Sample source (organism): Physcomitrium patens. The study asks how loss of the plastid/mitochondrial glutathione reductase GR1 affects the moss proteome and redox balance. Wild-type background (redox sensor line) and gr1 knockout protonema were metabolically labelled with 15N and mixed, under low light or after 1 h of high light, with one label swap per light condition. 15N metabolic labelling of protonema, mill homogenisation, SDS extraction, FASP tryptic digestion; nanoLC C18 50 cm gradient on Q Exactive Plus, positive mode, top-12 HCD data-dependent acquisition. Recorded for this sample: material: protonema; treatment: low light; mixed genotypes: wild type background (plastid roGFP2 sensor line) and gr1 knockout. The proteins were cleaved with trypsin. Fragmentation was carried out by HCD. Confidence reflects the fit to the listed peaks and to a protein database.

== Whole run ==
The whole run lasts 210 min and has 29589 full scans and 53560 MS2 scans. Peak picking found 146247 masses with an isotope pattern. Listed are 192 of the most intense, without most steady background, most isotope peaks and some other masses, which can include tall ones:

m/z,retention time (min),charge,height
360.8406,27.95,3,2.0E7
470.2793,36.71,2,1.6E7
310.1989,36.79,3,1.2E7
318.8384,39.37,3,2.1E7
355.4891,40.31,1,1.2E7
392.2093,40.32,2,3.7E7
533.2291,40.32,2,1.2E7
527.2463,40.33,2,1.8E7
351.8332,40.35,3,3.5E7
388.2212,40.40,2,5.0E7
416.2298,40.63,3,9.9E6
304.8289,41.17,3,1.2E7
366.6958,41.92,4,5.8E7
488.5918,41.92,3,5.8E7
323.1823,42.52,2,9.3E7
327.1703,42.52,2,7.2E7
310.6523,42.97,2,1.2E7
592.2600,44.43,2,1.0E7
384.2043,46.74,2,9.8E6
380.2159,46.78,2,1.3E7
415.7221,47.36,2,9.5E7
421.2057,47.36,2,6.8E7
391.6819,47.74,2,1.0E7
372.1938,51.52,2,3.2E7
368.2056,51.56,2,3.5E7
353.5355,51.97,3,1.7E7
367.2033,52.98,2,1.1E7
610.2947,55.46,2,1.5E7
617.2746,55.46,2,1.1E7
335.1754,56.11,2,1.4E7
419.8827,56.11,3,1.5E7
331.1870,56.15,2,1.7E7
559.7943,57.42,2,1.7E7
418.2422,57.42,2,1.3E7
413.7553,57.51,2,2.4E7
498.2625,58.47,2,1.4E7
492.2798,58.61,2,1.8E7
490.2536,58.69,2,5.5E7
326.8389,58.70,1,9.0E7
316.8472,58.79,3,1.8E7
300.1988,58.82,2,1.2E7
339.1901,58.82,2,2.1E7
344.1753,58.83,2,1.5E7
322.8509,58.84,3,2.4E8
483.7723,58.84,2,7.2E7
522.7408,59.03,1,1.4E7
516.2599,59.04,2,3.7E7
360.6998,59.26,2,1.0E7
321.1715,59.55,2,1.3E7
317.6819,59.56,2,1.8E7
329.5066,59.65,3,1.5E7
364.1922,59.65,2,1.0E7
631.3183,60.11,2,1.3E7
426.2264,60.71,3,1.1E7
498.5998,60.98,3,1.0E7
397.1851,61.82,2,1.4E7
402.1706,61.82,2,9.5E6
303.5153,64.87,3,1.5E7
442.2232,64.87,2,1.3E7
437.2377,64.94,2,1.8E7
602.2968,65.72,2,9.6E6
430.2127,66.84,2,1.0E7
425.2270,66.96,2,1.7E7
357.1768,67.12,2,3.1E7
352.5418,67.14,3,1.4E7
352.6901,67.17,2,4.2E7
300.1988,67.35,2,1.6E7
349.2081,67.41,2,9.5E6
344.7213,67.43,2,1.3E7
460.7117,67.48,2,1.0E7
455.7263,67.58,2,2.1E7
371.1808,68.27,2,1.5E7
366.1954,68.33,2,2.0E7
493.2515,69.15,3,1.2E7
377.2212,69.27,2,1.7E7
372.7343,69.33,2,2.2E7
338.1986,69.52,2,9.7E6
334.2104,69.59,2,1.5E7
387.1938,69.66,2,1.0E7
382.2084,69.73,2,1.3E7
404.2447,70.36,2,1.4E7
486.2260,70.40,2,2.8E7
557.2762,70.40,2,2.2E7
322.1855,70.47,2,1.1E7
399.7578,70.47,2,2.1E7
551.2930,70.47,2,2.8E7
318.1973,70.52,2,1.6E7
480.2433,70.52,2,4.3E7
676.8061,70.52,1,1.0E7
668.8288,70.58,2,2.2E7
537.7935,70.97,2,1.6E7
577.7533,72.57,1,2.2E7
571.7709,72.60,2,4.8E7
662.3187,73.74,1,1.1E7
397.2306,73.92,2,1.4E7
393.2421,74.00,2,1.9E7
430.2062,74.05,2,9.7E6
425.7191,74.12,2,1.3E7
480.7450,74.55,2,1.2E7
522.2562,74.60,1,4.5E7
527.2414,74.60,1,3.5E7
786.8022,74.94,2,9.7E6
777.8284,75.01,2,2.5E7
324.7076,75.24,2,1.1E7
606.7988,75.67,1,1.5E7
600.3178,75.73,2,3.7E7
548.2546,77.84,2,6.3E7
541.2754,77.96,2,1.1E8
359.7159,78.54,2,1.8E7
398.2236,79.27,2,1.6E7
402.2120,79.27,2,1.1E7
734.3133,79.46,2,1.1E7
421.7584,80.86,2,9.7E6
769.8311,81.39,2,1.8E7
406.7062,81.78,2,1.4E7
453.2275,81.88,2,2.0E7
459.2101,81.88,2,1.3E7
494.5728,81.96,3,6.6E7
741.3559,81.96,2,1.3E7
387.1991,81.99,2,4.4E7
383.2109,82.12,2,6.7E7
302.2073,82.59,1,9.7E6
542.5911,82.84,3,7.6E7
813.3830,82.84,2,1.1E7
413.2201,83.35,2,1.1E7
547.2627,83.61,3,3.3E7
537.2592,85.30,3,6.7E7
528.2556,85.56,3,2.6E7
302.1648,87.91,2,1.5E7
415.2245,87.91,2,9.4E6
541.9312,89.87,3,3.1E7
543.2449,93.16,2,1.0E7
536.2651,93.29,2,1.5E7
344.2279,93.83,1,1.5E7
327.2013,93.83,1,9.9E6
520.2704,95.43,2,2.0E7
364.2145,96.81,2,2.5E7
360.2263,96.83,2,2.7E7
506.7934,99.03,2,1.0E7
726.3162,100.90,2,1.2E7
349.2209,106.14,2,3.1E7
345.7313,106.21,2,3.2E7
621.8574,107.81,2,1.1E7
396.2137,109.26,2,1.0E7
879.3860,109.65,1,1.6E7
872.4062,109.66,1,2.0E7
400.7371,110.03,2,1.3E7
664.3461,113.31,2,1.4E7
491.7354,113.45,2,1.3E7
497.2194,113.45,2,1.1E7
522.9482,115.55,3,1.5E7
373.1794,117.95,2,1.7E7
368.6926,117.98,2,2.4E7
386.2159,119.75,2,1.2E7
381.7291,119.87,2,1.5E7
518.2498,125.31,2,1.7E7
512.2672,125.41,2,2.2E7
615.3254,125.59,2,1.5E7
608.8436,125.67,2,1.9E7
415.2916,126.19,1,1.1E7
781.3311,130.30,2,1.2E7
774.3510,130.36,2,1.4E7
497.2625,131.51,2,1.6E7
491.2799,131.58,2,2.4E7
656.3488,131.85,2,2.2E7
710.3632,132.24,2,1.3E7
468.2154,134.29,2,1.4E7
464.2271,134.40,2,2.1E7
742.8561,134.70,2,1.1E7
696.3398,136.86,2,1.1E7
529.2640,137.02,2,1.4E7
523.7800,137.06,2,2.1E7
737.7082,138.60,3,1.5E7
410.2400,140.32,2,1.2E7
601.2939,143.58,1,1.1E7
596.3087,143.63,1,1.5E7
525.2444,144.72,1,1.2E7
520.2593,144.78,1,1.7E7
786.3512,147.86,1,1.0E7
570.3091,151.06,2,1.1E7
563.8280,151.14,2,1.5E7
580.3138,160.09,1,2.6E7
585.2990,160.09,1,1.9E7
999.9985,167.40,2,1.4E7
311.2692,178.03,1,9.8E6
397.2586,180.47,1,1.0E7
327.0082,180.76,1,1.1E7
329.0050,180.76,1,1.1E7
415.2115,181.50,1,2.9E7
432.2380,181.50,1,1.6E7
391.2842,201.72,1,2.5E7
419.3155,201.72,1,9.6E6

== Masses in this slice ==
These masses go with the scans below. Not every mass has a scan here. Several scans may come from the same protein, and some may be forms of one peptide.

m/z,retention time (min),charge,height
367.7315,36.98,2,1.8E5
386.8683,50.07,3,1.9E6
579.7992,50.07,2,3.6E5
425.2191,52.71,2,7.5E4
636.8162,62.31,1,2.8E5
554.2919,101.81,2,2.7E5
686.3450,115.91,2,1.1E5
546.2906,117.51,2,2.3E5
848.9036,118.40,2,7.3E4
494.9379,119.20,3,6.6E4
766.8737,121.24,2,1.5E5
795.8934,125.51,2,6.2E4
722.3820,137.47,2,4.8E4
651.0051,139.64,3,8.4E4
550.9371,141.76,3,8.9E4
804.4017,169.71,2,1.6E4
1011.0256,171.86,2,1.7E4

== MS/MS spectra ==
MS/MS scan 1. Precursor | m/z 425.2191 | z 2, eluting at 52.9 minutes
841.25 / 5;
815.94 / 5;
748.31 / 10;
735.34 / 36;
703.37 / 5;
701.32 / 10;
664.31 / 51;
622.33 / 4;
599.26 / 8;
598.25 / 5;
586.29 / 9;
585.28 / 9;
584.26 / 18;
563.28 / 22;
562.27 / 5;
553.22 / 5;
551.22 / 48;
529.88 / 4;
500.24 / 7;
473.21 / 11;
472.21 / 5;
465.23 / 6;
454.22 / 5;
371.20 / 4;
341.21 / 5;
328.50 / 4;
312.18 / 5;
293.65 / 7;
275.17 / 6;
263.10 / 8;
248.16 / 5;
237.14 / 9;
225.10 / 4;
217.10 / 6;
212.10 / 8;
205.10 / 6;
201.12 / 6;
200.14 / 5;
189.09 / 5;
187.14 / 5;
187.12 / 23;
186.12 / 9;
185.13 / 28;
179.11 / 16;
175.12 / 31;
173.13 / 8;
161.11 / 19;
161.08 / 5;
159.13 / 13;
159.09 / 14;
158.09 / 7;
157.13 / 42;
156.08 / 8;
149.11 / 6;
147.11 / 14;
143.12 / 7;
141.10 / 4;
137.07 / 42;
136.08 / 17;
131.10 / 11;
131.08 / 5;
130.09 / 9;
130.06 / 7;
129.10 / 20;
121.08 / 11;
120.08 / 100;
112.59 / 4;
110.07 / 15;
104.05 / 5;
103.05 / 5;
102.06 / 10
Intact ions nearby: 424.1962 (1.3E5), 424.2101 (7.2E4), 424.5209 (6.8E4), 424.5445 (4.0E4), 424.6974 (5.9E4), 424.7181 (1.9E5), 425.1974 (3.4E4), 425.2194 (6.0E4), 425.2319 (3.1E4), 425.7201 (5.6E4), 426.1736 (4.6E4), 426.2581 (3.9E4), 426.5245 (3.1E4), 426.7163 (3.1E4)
Possible sequences: unassigned

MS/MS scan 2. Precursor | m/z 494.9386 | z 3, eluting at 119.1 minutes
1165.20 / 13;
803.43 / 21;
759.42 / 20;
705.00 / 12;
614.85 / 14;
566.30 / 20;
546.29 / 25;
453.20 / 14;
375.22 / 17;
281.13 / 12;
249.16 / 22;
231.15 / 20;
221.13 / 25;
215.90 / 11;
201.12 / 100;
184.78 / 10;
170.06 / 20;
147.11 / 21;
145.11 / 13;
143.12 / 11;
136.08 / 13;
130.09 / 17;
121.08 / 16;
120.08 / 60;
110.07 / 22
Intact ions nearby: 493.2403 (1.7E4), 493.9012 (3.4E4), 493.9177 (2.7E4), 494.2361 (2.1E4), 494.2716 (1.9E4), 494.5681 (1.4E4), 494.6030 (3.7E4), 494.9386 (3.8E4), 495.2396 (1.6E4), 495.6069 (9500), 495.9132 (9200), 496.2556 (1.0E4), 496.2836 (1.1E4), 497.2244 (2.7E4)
Possible sequences:
1. LSDHIISGIGNLDK via the M+1 peak: 99%
From: Leucine-rich repeat-containing N-terminal plant-type domain-containing protein (LOC112291760, A0A2K1JHP6)
Matched peaks:
m/z 147.11: y1
m/z 375.22: y3
m/z 546.29: y5
m/z 803.43: y8
m/z 201.12: b2
m/z 453.20: b4
m/z 566.30: b5
m/z 130.09: y1-NH3
m/z 110.07: imm H

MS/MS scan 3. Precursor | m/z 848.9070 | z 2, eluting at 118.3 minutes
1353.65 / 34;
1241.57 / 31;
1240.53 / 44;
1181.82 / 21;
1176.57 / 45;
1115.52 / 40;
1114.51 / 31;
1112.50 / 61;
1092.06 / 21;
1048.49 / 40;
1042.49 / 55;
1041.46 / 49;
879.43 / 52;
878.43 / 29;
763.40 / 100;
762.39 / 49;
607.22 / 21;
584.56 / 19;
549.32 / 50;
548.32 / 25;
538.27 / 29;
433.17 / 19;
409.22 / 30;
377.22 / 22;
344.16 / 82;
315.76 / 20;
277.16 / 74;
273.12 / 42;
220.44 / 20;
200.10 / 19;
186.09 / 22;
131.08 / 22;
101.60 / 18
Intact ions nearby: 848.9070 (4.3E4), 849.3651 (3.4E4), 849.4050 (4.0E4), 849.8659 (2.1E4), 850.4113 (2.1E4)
Possible sequences:
1. SANALQANM[Oxidation]ELEFSR: 90%
From: aconitate hydratase (LOC112292402, A0A2K1JEJ8)
Matched peaks:
m/z 409.22: y3
m/z 538.27: y4
m/z 1041.46: y8
m/z 1112.50: y9
m/z 1353.65: y11
m/z 273.12: b3
m/z 344.16: b4
m/z 1176.57: y10-CH4SO
m/z 131.08: a2

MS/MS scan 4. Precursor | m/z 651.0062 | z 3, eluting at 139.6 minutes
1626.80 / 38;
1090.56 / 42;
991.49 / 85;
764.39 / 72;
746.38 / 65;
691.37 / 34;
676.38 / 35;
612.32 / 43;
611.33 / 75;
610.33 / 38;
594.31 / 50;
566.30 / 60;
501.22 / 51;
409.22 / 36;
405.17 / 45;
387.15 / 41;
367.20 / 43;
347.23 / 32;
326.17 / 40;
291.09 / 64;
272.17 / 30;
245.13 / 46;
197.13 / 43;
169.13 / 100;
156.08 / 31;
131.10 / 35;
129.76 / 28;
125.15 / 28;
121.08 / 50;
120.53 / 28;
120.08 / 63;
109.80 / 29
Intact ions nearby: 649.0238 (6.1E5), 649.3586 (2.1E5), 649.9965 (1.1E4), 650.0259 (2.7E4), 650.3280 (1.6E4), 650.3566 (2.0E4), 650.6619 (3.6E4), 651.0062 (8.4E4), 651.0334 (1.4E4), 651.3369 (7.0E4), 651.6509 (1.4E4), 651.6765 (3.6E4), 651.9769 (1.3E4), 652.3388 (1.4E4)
Possible sequences:
1. LHLDSPTPVEDAESIVTK: 90%
From: PCI domain-containing protein (LOC112294881, A0A2K1J4L1)
Matched peaks:
m/z 347.23: y3
m/z 676.38: y6
m/z 991.49: y9
m/z 1090.56: y10
m/z 594.31: y11++
m/z 566.30: b5
m/z 764.39: b7
m/z 746.38: b7-H2O
m/z 326.17: int(PVE)

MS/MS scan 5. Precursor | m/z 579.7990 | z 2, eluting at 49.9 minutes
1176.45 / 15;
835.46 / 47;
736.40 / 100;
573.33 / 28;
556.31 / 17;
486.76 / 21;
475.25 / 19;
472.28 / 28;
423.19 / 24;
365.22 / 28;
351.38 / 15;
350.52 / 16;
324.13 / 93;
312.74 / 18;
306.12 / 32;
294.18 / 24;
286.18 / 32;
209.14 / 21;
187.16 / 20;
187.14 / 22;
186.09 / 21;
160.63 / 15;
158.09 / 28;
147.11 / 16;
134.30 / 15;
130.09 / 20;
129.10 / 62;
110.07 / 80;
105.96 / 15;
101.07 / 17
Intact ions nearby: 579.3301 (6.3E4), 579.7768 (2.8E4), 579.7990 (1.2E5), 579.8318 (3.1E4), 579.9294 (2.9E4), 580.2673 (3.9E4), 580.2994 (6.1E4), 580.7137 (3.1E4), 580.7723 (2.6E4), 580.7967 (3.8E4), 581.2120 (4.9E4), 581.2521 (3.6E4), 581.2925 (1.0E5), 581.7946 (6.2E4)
Possible sequences:
1. GEHVYTPVTR: 99%
From: Putative vacuaolar aspartic proteinase (Q70BT3)
Matched peaks:
m/z 472.28: y4
m/z 573.33: y5
m/z 736.40: y6
m/z 835.46: y7
m/z 486.76: y8++
m/z 324.13: b3
m/z 423.19: b4
m/z 158.09: y1-NH3
m/z 556.31: y5-NH3
m/z 306.12: b3-H2O
m/z 110.07: imm H

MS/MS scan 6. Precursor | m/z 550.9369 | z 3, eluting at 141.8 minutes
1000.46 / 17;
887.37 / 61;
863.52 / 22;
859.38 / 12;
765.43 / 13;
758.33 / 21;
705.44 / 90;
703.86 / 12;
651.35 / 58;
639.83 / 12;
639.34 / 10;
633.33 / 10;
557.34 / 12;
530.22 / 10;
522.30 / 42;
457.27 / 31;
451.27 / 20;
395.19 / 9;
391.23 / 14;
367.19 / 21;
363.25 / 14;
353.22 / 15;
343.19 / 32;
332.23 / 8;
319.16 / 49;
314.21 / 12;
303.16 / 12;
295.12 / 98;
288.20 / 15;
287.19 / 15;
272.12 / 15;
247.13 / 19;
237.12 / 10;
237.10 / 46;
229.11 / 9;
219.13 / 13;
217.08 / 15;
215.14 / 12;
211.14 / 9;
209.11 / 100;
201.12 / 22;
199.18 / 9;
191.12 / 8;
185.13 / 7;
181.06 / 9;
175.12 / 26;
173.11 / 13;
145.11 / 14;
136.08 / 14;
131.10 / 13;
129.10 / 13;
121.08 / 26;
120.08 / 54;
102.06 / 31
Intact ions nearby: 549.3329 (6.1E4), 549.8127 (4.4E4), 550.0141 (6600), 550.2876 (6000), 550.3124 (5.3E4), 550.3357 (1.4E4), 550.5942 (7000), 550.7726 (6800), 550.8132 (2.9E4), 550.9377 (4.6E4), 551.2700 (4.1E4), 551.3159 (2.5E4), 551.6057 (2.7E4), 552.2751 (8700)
Possible sequences:
1. DEERVEEIEAYLR: 99%
From: a variant or close relative of aconitate hydratase (LOC112292402, A0A2K1JEJ8)
Matched peaks:
m/z 175.12: y1
m/z 451.27: y3
m/z 522.30: y4
m/z 651.35: y5
m/z 639.34: y10++
m/z 703.86: y11++
m/z 530.22: b4
m/z 758.33: b6
m/z 887.37: b7
m/z 1000.46: b8
m/z 633.33: y5-H2O
m/z 217.08: a2
m/z 859.38: a7
m/z 102.06: imm E
m/z 136.08: imm Y
m/z 639.83: y10++ M+1

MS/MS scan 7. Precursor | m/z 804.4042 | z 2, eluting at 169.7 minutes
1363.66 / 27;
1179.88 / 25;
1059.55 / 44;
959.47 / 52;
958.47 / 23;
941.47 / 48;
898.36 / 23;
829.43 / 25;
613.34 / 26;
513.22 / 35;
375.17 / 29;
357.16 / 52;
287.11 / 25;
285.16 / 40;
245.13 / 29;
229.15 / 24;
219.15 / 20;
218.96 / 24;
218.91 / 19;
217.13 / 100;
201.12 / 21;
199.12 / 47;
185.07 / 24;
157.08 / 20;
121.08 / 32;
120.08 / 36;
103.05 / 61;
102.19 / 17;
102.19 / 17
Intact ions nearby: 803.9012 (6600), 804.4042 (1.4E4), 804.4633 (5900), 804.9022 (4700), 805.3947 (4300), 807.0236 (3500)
Possible sequences: unidentified

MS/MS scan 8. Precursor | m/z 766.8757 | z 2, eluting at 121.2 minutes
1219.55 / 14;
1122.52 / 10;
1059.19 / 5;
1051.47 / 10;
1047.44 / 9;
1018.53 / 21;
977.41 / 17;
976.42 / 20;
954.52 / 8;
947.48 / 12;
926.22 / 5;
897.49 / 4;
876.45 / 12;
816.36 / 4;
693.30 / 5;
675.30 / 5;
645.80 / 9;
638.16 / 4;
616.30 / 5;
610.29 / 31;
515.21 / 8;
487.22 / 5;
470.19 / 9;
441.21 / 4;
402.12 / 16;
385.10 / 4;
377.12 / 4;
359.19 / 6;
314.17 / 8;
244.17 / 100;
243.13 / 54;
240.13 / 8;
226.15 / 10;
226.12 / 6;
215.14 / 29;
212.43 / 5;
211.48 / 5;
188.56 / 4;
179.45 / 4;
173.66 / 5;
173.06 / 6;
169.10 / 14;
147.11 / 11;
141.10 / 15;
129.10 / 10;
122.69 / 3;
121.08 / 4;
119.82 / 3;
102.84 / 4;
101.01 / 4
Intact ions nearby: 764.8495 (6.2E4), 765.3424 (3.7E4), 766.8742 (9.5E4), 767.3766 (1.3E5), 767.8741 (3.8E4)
Possible sequences:
1. LEAPAGSQYAWDPK: 99%
From: a variant or close relative of aconitate hydratase (LOC112292402, A0A2K1JEJ8)
Matched peaks:
m/z 147.11: y1
m/z 244.17: y2
m/z 359.19: y3
m/z 616.30: y5
m/z 1051.47: y9
m/z 1122.52: y10
m/z 1219.55: y11
m/z 610.29: y11++
m/z 645.80: y12++
m/z 243.13: b2
m/z 314.17: b3
m/z 129.10: y1-H2O
m/z 226.15: y2-H2O
m/z 215.14: a2
m/z 141.10: int(AP-CO)
m/z 169.10: int(AP)
m/z 226.12: int(PAG)
m/z 240.13: int(APA)
m/z 441.21: int(PAGSQ)
Further peaks fit a co-eluting peptide: DGDNIAAGESIM[Oxidation]VPK, 2+, precursor 766.87. Ions: b2 173.06, b4 402.12, b5 515.21, y8 876.45, y9 947.48

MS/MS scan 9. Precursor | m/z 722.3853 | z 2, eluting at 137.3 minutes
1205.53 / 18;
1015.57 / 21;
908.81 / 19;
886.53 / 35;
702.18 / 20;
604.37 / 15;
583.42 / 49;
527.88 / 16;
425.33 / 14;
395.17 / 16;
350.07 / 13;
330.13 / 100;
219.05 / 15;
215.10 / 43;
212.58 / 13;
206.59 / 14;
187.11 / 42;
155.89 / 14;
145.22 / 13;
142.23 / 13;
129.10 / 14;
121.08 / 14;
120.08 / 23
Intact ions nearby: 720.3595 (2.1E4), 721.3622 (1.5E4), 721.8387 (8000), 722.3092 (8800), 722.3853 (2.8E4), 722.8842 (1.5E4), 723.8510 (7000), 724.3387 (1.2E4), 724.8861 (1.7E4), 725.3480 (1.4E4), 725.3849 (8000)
Possible sequences:
1. VDDVESTDPLLLK: 90%
From: ABC transporter domain-containing protein (LOC112287925, A0A7I4A1Y8)
Matched peaks:
m/z 583.42: y5
m/z 886.53: y8
m/z 1015.57: y9
m/z 215.10: b2
m/z 330.13: b3
m/z 129.10: y1-H2O
m/z 187.11: a2

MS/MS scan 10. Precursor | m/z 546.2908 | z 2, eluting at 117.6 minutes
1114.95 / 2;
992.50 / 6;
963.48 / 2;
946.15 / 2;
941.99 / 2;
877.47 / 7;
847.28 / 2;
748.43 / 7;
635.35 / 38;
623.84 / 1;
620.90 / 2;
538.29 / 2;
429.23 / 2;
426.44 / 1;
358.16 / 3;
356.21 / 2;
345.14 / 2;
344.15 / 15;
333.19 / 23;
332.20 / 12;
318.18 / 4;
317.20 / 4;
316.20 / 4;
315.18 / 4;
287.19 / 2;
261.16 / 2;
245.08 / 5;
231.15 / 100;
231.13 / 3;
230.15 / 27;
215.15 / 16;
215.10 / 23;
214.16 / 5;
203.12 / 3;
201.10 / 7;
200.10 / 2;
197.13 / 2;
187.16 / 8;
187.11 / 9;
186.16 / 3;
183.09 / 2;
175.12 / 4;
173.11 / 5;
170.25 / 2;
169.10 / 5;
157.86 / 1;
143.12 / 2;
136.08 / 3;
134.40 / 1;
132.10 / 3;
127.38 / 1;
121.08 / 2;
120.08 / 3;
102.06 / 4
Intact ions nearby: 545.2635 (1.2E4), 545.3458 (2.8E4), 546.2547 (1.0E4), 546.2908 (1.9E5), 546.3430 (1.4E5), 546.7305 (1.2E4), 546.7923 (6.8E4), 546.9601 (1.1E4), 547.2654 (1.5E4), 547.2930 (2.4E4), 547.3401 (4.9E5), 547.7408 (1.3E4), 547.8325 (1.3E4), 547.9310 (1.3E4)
Possible sequences:
1. VDELPYSIR: 99%
From: a variant or close relative of aconitate hydratase (LOC112292402, A0A2K1JEJ8)
Matched peaks:
m/z 175.12: y1
m/z 538.29: y4
m/z 635.35: y5
m/z 318.18: y5++
m/z 748.43: y6
m/z 877.47: y7
m/z 992.50: y8
m/z 215.10: b2
m/z 344.15: b3
m/z 187.11: a2
m/z 358.16: int(DEL)
m/z 102.06: imm E
m/z 136.08: imm Y

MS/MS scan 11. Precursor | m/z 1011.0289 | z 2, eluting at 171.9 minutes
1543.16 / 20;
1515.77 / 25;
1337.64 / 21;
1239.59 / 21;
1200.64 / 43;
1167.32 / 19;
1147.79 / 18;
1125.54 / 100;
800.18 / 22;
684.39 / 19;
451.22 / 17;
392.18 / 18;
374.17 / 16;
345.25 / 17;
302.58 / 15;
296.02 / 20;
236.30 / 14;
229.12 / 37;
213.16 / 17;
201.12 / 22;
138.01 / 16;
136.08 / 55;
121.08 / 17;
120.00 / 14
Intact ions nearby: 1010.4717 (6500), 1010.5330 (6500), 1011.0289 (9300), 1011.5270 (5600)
Possible sequences:
1. EVYLSDLGLEDEGALAVVK via the M+1 peak: 90%
From: WPP domain-containing protein (LOC112288719, A0A2K1JUZ0)
Matched peaks:
m/z 345.25: y3
m/z 1200.64: y12
m/z 1515.77: y15
m/z 229.12: b2
m/z 392.18: b3
m/z 374.17: b3-H2O
m/z 201.12: a2
m/z 136.08: imm Y

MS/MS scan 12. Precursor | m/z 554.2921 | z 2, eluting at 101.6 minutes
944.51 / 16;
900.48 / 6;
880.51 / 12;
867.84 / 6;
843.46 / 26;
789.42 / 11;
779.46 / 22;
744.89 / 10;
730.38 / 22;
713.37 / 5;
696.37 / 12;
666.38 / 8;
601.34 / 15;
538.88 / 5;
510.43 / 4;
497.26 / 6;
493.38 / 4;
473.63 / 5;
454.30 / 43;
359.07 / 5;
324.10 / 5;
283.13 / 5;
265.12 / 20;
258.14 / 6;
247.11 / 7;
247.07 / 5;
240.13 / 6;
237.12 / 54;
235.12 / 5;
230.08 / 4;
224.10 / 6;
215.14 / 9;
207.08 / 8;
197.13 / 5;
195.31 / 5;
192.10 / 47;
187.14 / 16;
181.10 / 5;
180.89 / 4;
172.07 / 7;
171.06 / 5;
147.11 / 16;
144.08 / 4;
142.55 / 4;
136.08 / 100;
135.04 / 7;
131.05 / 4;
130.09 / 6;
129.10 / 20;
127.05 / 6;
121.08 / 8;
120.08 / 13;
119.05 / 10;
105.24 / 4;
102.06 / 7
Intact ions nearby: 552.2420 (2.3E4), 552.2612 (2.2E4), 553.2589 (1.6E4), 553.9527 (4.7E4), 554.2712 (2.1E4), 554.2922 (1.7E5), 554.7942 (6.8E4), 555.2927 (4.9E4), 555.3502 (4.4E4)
Possible sequences:
1. YTIEM[Oxidation]PPLK: 99%
From: aconitate hydratase (LOC112292402, A0A2K1JEJ8)
Matched peaks:
m/z 147.11: y1
m/z 454.30: y4
m/z 601.34: y5
m/z 730.38: y6
m/z 843.46: y7
m/z 944.51: y8
m/z 265.12: b2
m/z 129.10: y1-H2O
m/z 130.09: y1-NH3
m/z 666.38: y6-CH4SO
m/z 779.46: y7-CH4SO
m/z 247.11: b2-H2O
m/z 237.12: a2
m/z 187.14: int(TI-CO)
m/z 197.13: int(TI-H2O)
m/z 215.14: int(TI)
m/z 102.06: imm E
m/z 136.08: imm Y

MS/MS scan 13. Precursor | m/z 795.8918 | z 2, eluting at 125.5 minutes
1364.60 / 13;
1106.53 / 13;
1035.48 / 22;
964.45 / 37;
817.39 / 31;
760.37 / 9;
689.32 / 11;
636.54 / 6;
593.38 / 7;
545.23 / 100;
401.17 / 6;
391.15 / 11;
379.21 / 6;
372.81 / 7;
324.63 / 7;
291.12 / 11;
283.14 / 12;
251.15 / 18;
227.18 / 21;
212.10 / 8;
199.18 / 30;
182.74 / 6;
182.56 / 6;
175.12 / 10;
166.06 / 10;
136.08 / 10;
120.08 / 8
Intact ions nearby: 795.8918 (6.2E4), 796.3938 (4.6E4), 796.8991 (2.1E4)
Possible sequences:
1. LIEEAAFGAAQEADR: 99%
From: WPP domain-containing protein (LOC112288719, A0A2K1JUZ0)
Matched peaks:
m/z 175.12: y1
m/z 689.32: y6
m/z 760.37: y7
m/z 817.39: y8
m/z 964.45: y9
m/z 1035.48: y10
m/z 1106.53: y11
m/z 1364.60: y13
m/z 227.18: b2
m/z 199.18: a2
m/z 401.17: int(EEAA)
m/z 120.08: imm F

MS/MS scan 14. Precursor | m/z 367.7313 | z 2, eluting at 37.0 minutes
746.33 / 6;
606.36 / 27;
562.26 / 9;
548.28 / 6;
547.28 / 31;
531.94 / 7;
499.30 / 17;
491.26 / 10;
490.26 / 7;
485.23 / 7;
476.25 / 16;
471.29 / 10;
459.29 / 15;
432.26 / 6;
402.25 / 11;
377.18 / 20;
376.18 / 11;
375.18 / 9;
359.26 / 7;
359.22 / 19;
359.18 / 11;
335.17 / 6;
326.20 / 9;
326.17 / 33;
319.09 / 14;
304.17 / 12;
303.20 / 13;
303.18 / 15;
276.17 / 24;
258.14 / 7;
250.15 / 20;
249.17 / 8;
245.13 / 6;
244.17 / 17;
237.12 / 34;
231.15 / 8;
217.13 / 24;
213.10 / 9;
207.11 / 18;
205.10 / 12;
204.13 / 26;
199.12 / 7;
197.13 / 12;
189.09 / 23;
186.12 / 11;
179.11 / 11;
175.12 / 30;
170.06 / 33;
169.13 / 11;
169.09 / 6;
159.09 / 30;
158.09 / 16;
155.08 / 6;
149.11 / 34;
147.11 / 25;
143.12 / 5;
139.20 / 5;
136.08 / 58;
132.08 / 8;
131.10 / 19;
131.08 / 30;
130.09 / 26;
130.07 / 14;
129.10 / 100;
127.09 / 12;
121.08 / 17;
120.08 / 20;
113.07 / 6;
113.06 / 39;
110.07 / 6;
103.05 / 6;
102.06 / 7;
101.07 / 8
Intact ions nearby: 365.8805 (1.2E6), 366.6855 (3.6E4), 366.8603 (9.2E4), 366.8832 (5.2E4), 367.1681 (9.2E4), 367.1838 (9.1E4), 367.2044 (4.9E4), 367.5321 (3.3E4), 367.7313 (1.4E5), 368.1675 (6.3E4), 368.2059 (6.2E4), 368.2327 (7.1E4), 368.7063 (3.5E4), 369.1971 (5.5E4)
Possible sequences:
1. KFGVVGK: 98%
From: aconitate hydratase (LOC112292402, A0A2K1JEJ8)
Matched peaks:
m/z 147.11: y1
m/z 204.13: y2
m/z 303.20: y3
m/z 459.29: y5
m/z 606.36: y6
m/z 276.17: b2
m/z 432.26: b4
m/z 129.10: y1-H2O
m/z 130.09: y1-NH3
m/z 186.12: y2-H2O
m/z 359.22: precursor-NH3++
m/z 120.08: imm F

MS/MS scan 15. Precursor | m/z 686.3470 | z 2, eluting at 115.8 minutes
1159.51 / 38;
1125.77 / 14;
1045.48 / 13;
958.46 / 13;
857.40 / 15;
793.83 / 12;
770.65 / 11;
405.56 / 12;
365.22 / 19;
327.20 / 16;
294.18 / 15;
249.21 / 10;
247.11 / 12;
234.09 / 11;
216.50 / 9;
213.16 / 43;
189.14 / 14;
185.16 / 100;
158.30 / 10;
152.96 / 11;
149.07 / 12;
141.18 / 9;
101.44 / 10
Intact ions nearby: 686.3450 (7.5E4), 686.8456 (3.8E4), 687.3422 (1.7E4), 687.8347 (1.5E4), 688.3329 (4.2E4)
Possible sequences:
1. LVNSTDDYVAFK: 99%
From: MSP domain-containing protein (LOC112276294, A0A2K1IFK4)
Matched peaks:
m/z 294.18: y2
m/z 365.22: y3
m/z 857.40: y7
m/z 958.46: y8
m/z 1045.48: y9
m/z 213.16: b2
m/z 327.20: b3
m/z 185.16: a2

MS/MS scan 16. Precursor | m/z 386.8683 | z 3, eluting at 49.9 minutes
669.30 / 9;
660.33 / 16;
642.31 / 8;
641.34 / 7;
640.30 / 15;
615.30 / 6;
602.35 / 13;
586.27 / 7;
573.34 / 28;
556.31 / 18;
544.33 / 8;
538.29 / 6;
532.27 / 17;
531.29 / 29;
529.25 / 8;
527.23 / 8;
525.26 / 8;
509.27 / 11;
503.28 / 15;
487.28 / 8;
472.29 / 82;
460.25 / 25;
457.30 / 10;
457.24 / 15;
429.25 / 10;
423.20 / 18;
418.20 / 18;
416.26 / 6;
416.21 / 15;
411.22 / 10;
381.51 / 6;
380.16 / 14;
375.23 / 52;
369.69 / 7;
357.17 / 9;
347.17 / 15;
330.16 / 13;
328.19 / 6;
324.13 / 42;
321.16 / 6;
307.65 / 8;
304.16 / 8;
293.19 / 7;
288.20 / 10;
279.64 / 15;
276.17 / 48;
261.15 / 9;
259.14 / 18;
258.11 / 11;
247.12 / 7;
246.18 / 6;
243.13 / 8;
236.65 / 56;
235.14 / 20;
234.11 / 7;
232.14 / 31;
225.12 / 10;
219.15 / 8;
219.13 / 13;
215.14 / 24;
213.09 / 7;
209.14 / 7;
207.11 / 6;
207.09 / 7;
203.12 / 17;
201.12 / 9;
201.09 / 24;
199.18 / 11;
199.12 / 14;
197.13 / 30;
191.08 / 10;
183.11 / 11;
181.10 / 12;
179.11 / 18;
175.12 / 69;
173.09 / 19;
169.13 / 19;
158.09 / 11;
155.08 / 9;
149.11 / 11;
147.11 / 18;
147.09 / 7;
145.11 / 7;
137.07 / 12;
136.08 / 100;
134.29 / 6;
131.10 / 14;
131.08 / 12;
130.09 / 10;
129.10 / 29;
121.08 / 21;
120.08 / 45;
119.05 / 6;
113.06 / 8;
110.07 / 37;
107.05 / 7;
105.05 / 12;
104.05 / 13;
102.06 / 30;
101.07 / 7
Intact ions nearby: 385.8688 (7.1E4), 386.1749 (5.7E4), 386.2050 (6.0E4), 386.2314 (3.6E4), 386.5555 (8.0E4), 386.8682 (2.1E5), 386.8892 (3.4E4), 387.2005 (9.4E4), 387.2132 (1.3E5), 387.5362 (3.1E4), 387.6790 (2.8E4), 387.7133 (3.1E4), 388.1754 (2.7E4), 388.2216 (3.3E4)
Same neutral mass as scan 5, at another charge and at about the same time. Shared peaks include that scan's b3, b4, y4 and y5.
Possible sequences:
1. GEHVYTPVTR: 99%
From: Putative vacuaolar aspartic proteinase (Q70BT3)
Matched peaks:
m/z 175.12: y1
m/z 276.17: y2
m/z 375.23: y3
m/z 472.29: y4
m/z 236.65: y4++
m/z 573.34: y5
m/z 324.13: b3
m/z 423.20: b4
m/z 586.27: b5
m/z 158.09: y1-NH3
m/z 259.14: y2-NH3
m/z 556.31: y5-NH3
m/z 669.30: b6-H2O
m/z 102.06: imm E
m/z 110.07: imm H
m/z 136.08: imm Y

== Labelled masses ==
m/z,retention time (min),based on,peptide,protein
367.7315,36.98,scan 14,KFGVVGK,aconitate hydratase (A0A2K1JEJ8)
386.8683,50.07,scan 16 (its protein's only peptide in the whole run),GEHVYTPVTR,Putative vacuaolar aspartic proteinase (Q70BT3) (rests on one peptide)
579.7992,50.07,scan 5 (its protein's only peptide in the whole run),GEHVYTPVTR,Putative vacuaolar aspartic proteinase (Q70BT3) (rests on one peptide)
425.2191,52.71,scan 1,unknown,-
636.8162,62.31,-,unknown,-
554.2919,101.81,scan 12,YTIEM[Oxidation]PPLK,aconitate hydratase (A0A2K1JEJ8)
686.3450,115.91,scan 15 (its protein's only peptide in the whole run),LVNSTDDYVAFK,MSP domain-containing protein (A0A2K1IFK4) (rests on one peptide)
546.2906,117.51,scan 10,VDELPYSIR,a variant or close relative of aconitate hydratase (A0A2K1JEJ8)
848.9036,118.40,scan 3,SANALQANM[Oxidation]ELEFSR,aconitate hydratase (A0A2K1JEJ8)
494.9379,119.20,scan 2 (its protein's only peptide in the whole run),LSDHIISGIGNLDK via the M+1 peak,Leucine-rich repeat-containing N-terminal plant-type domain-containing protein (A0A2K1JHP6) (rests on one peptide)
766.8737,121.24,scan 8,LEAPAGSQYAWDPK,a variant or close relative of aconitate hydratase (A0A2K1JEJ8)
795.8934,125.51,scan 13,LIEEAAFGAAQEADR,WPP domain-containing protein (A0A2K1JUZ0)
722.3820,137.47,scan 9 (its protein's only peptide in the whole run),VDDVESTDPLLLK,ABC transporter domain-containing protein (A0A7I4A1Y8) (rests on one peptide)
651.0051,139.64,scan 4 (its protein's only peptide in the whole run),LHLDSPTPVEDAESIVTK,PCI domain-containing protein (A0A2K1J4L1) (rests on one peptide)
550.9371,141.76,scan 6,DEERVEEIEAYLR,a variant or close relative of aconitate hydratase (A0A2K1JEJ8)
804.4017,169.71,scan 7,unknown,-
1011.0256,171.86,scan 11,EVYLSDLGLEDEGALAVVK via the M+1 peak,WPP domain-containing protein (A0A2K1JUZ0)

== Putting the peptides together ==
- Scans 3, 6, 8, 10, 12 and 14: 6 peptides of aconitate hydratase (LOC112292402, A0A2K1JEJ8) or of its close relatives.
- Scans 11 and 13: 2 peptides of WPP domain-containing protein (LOC112288719, A0A2K1JUZ0). These scans cover residues 67-81 and 398-416 of its 580 residues.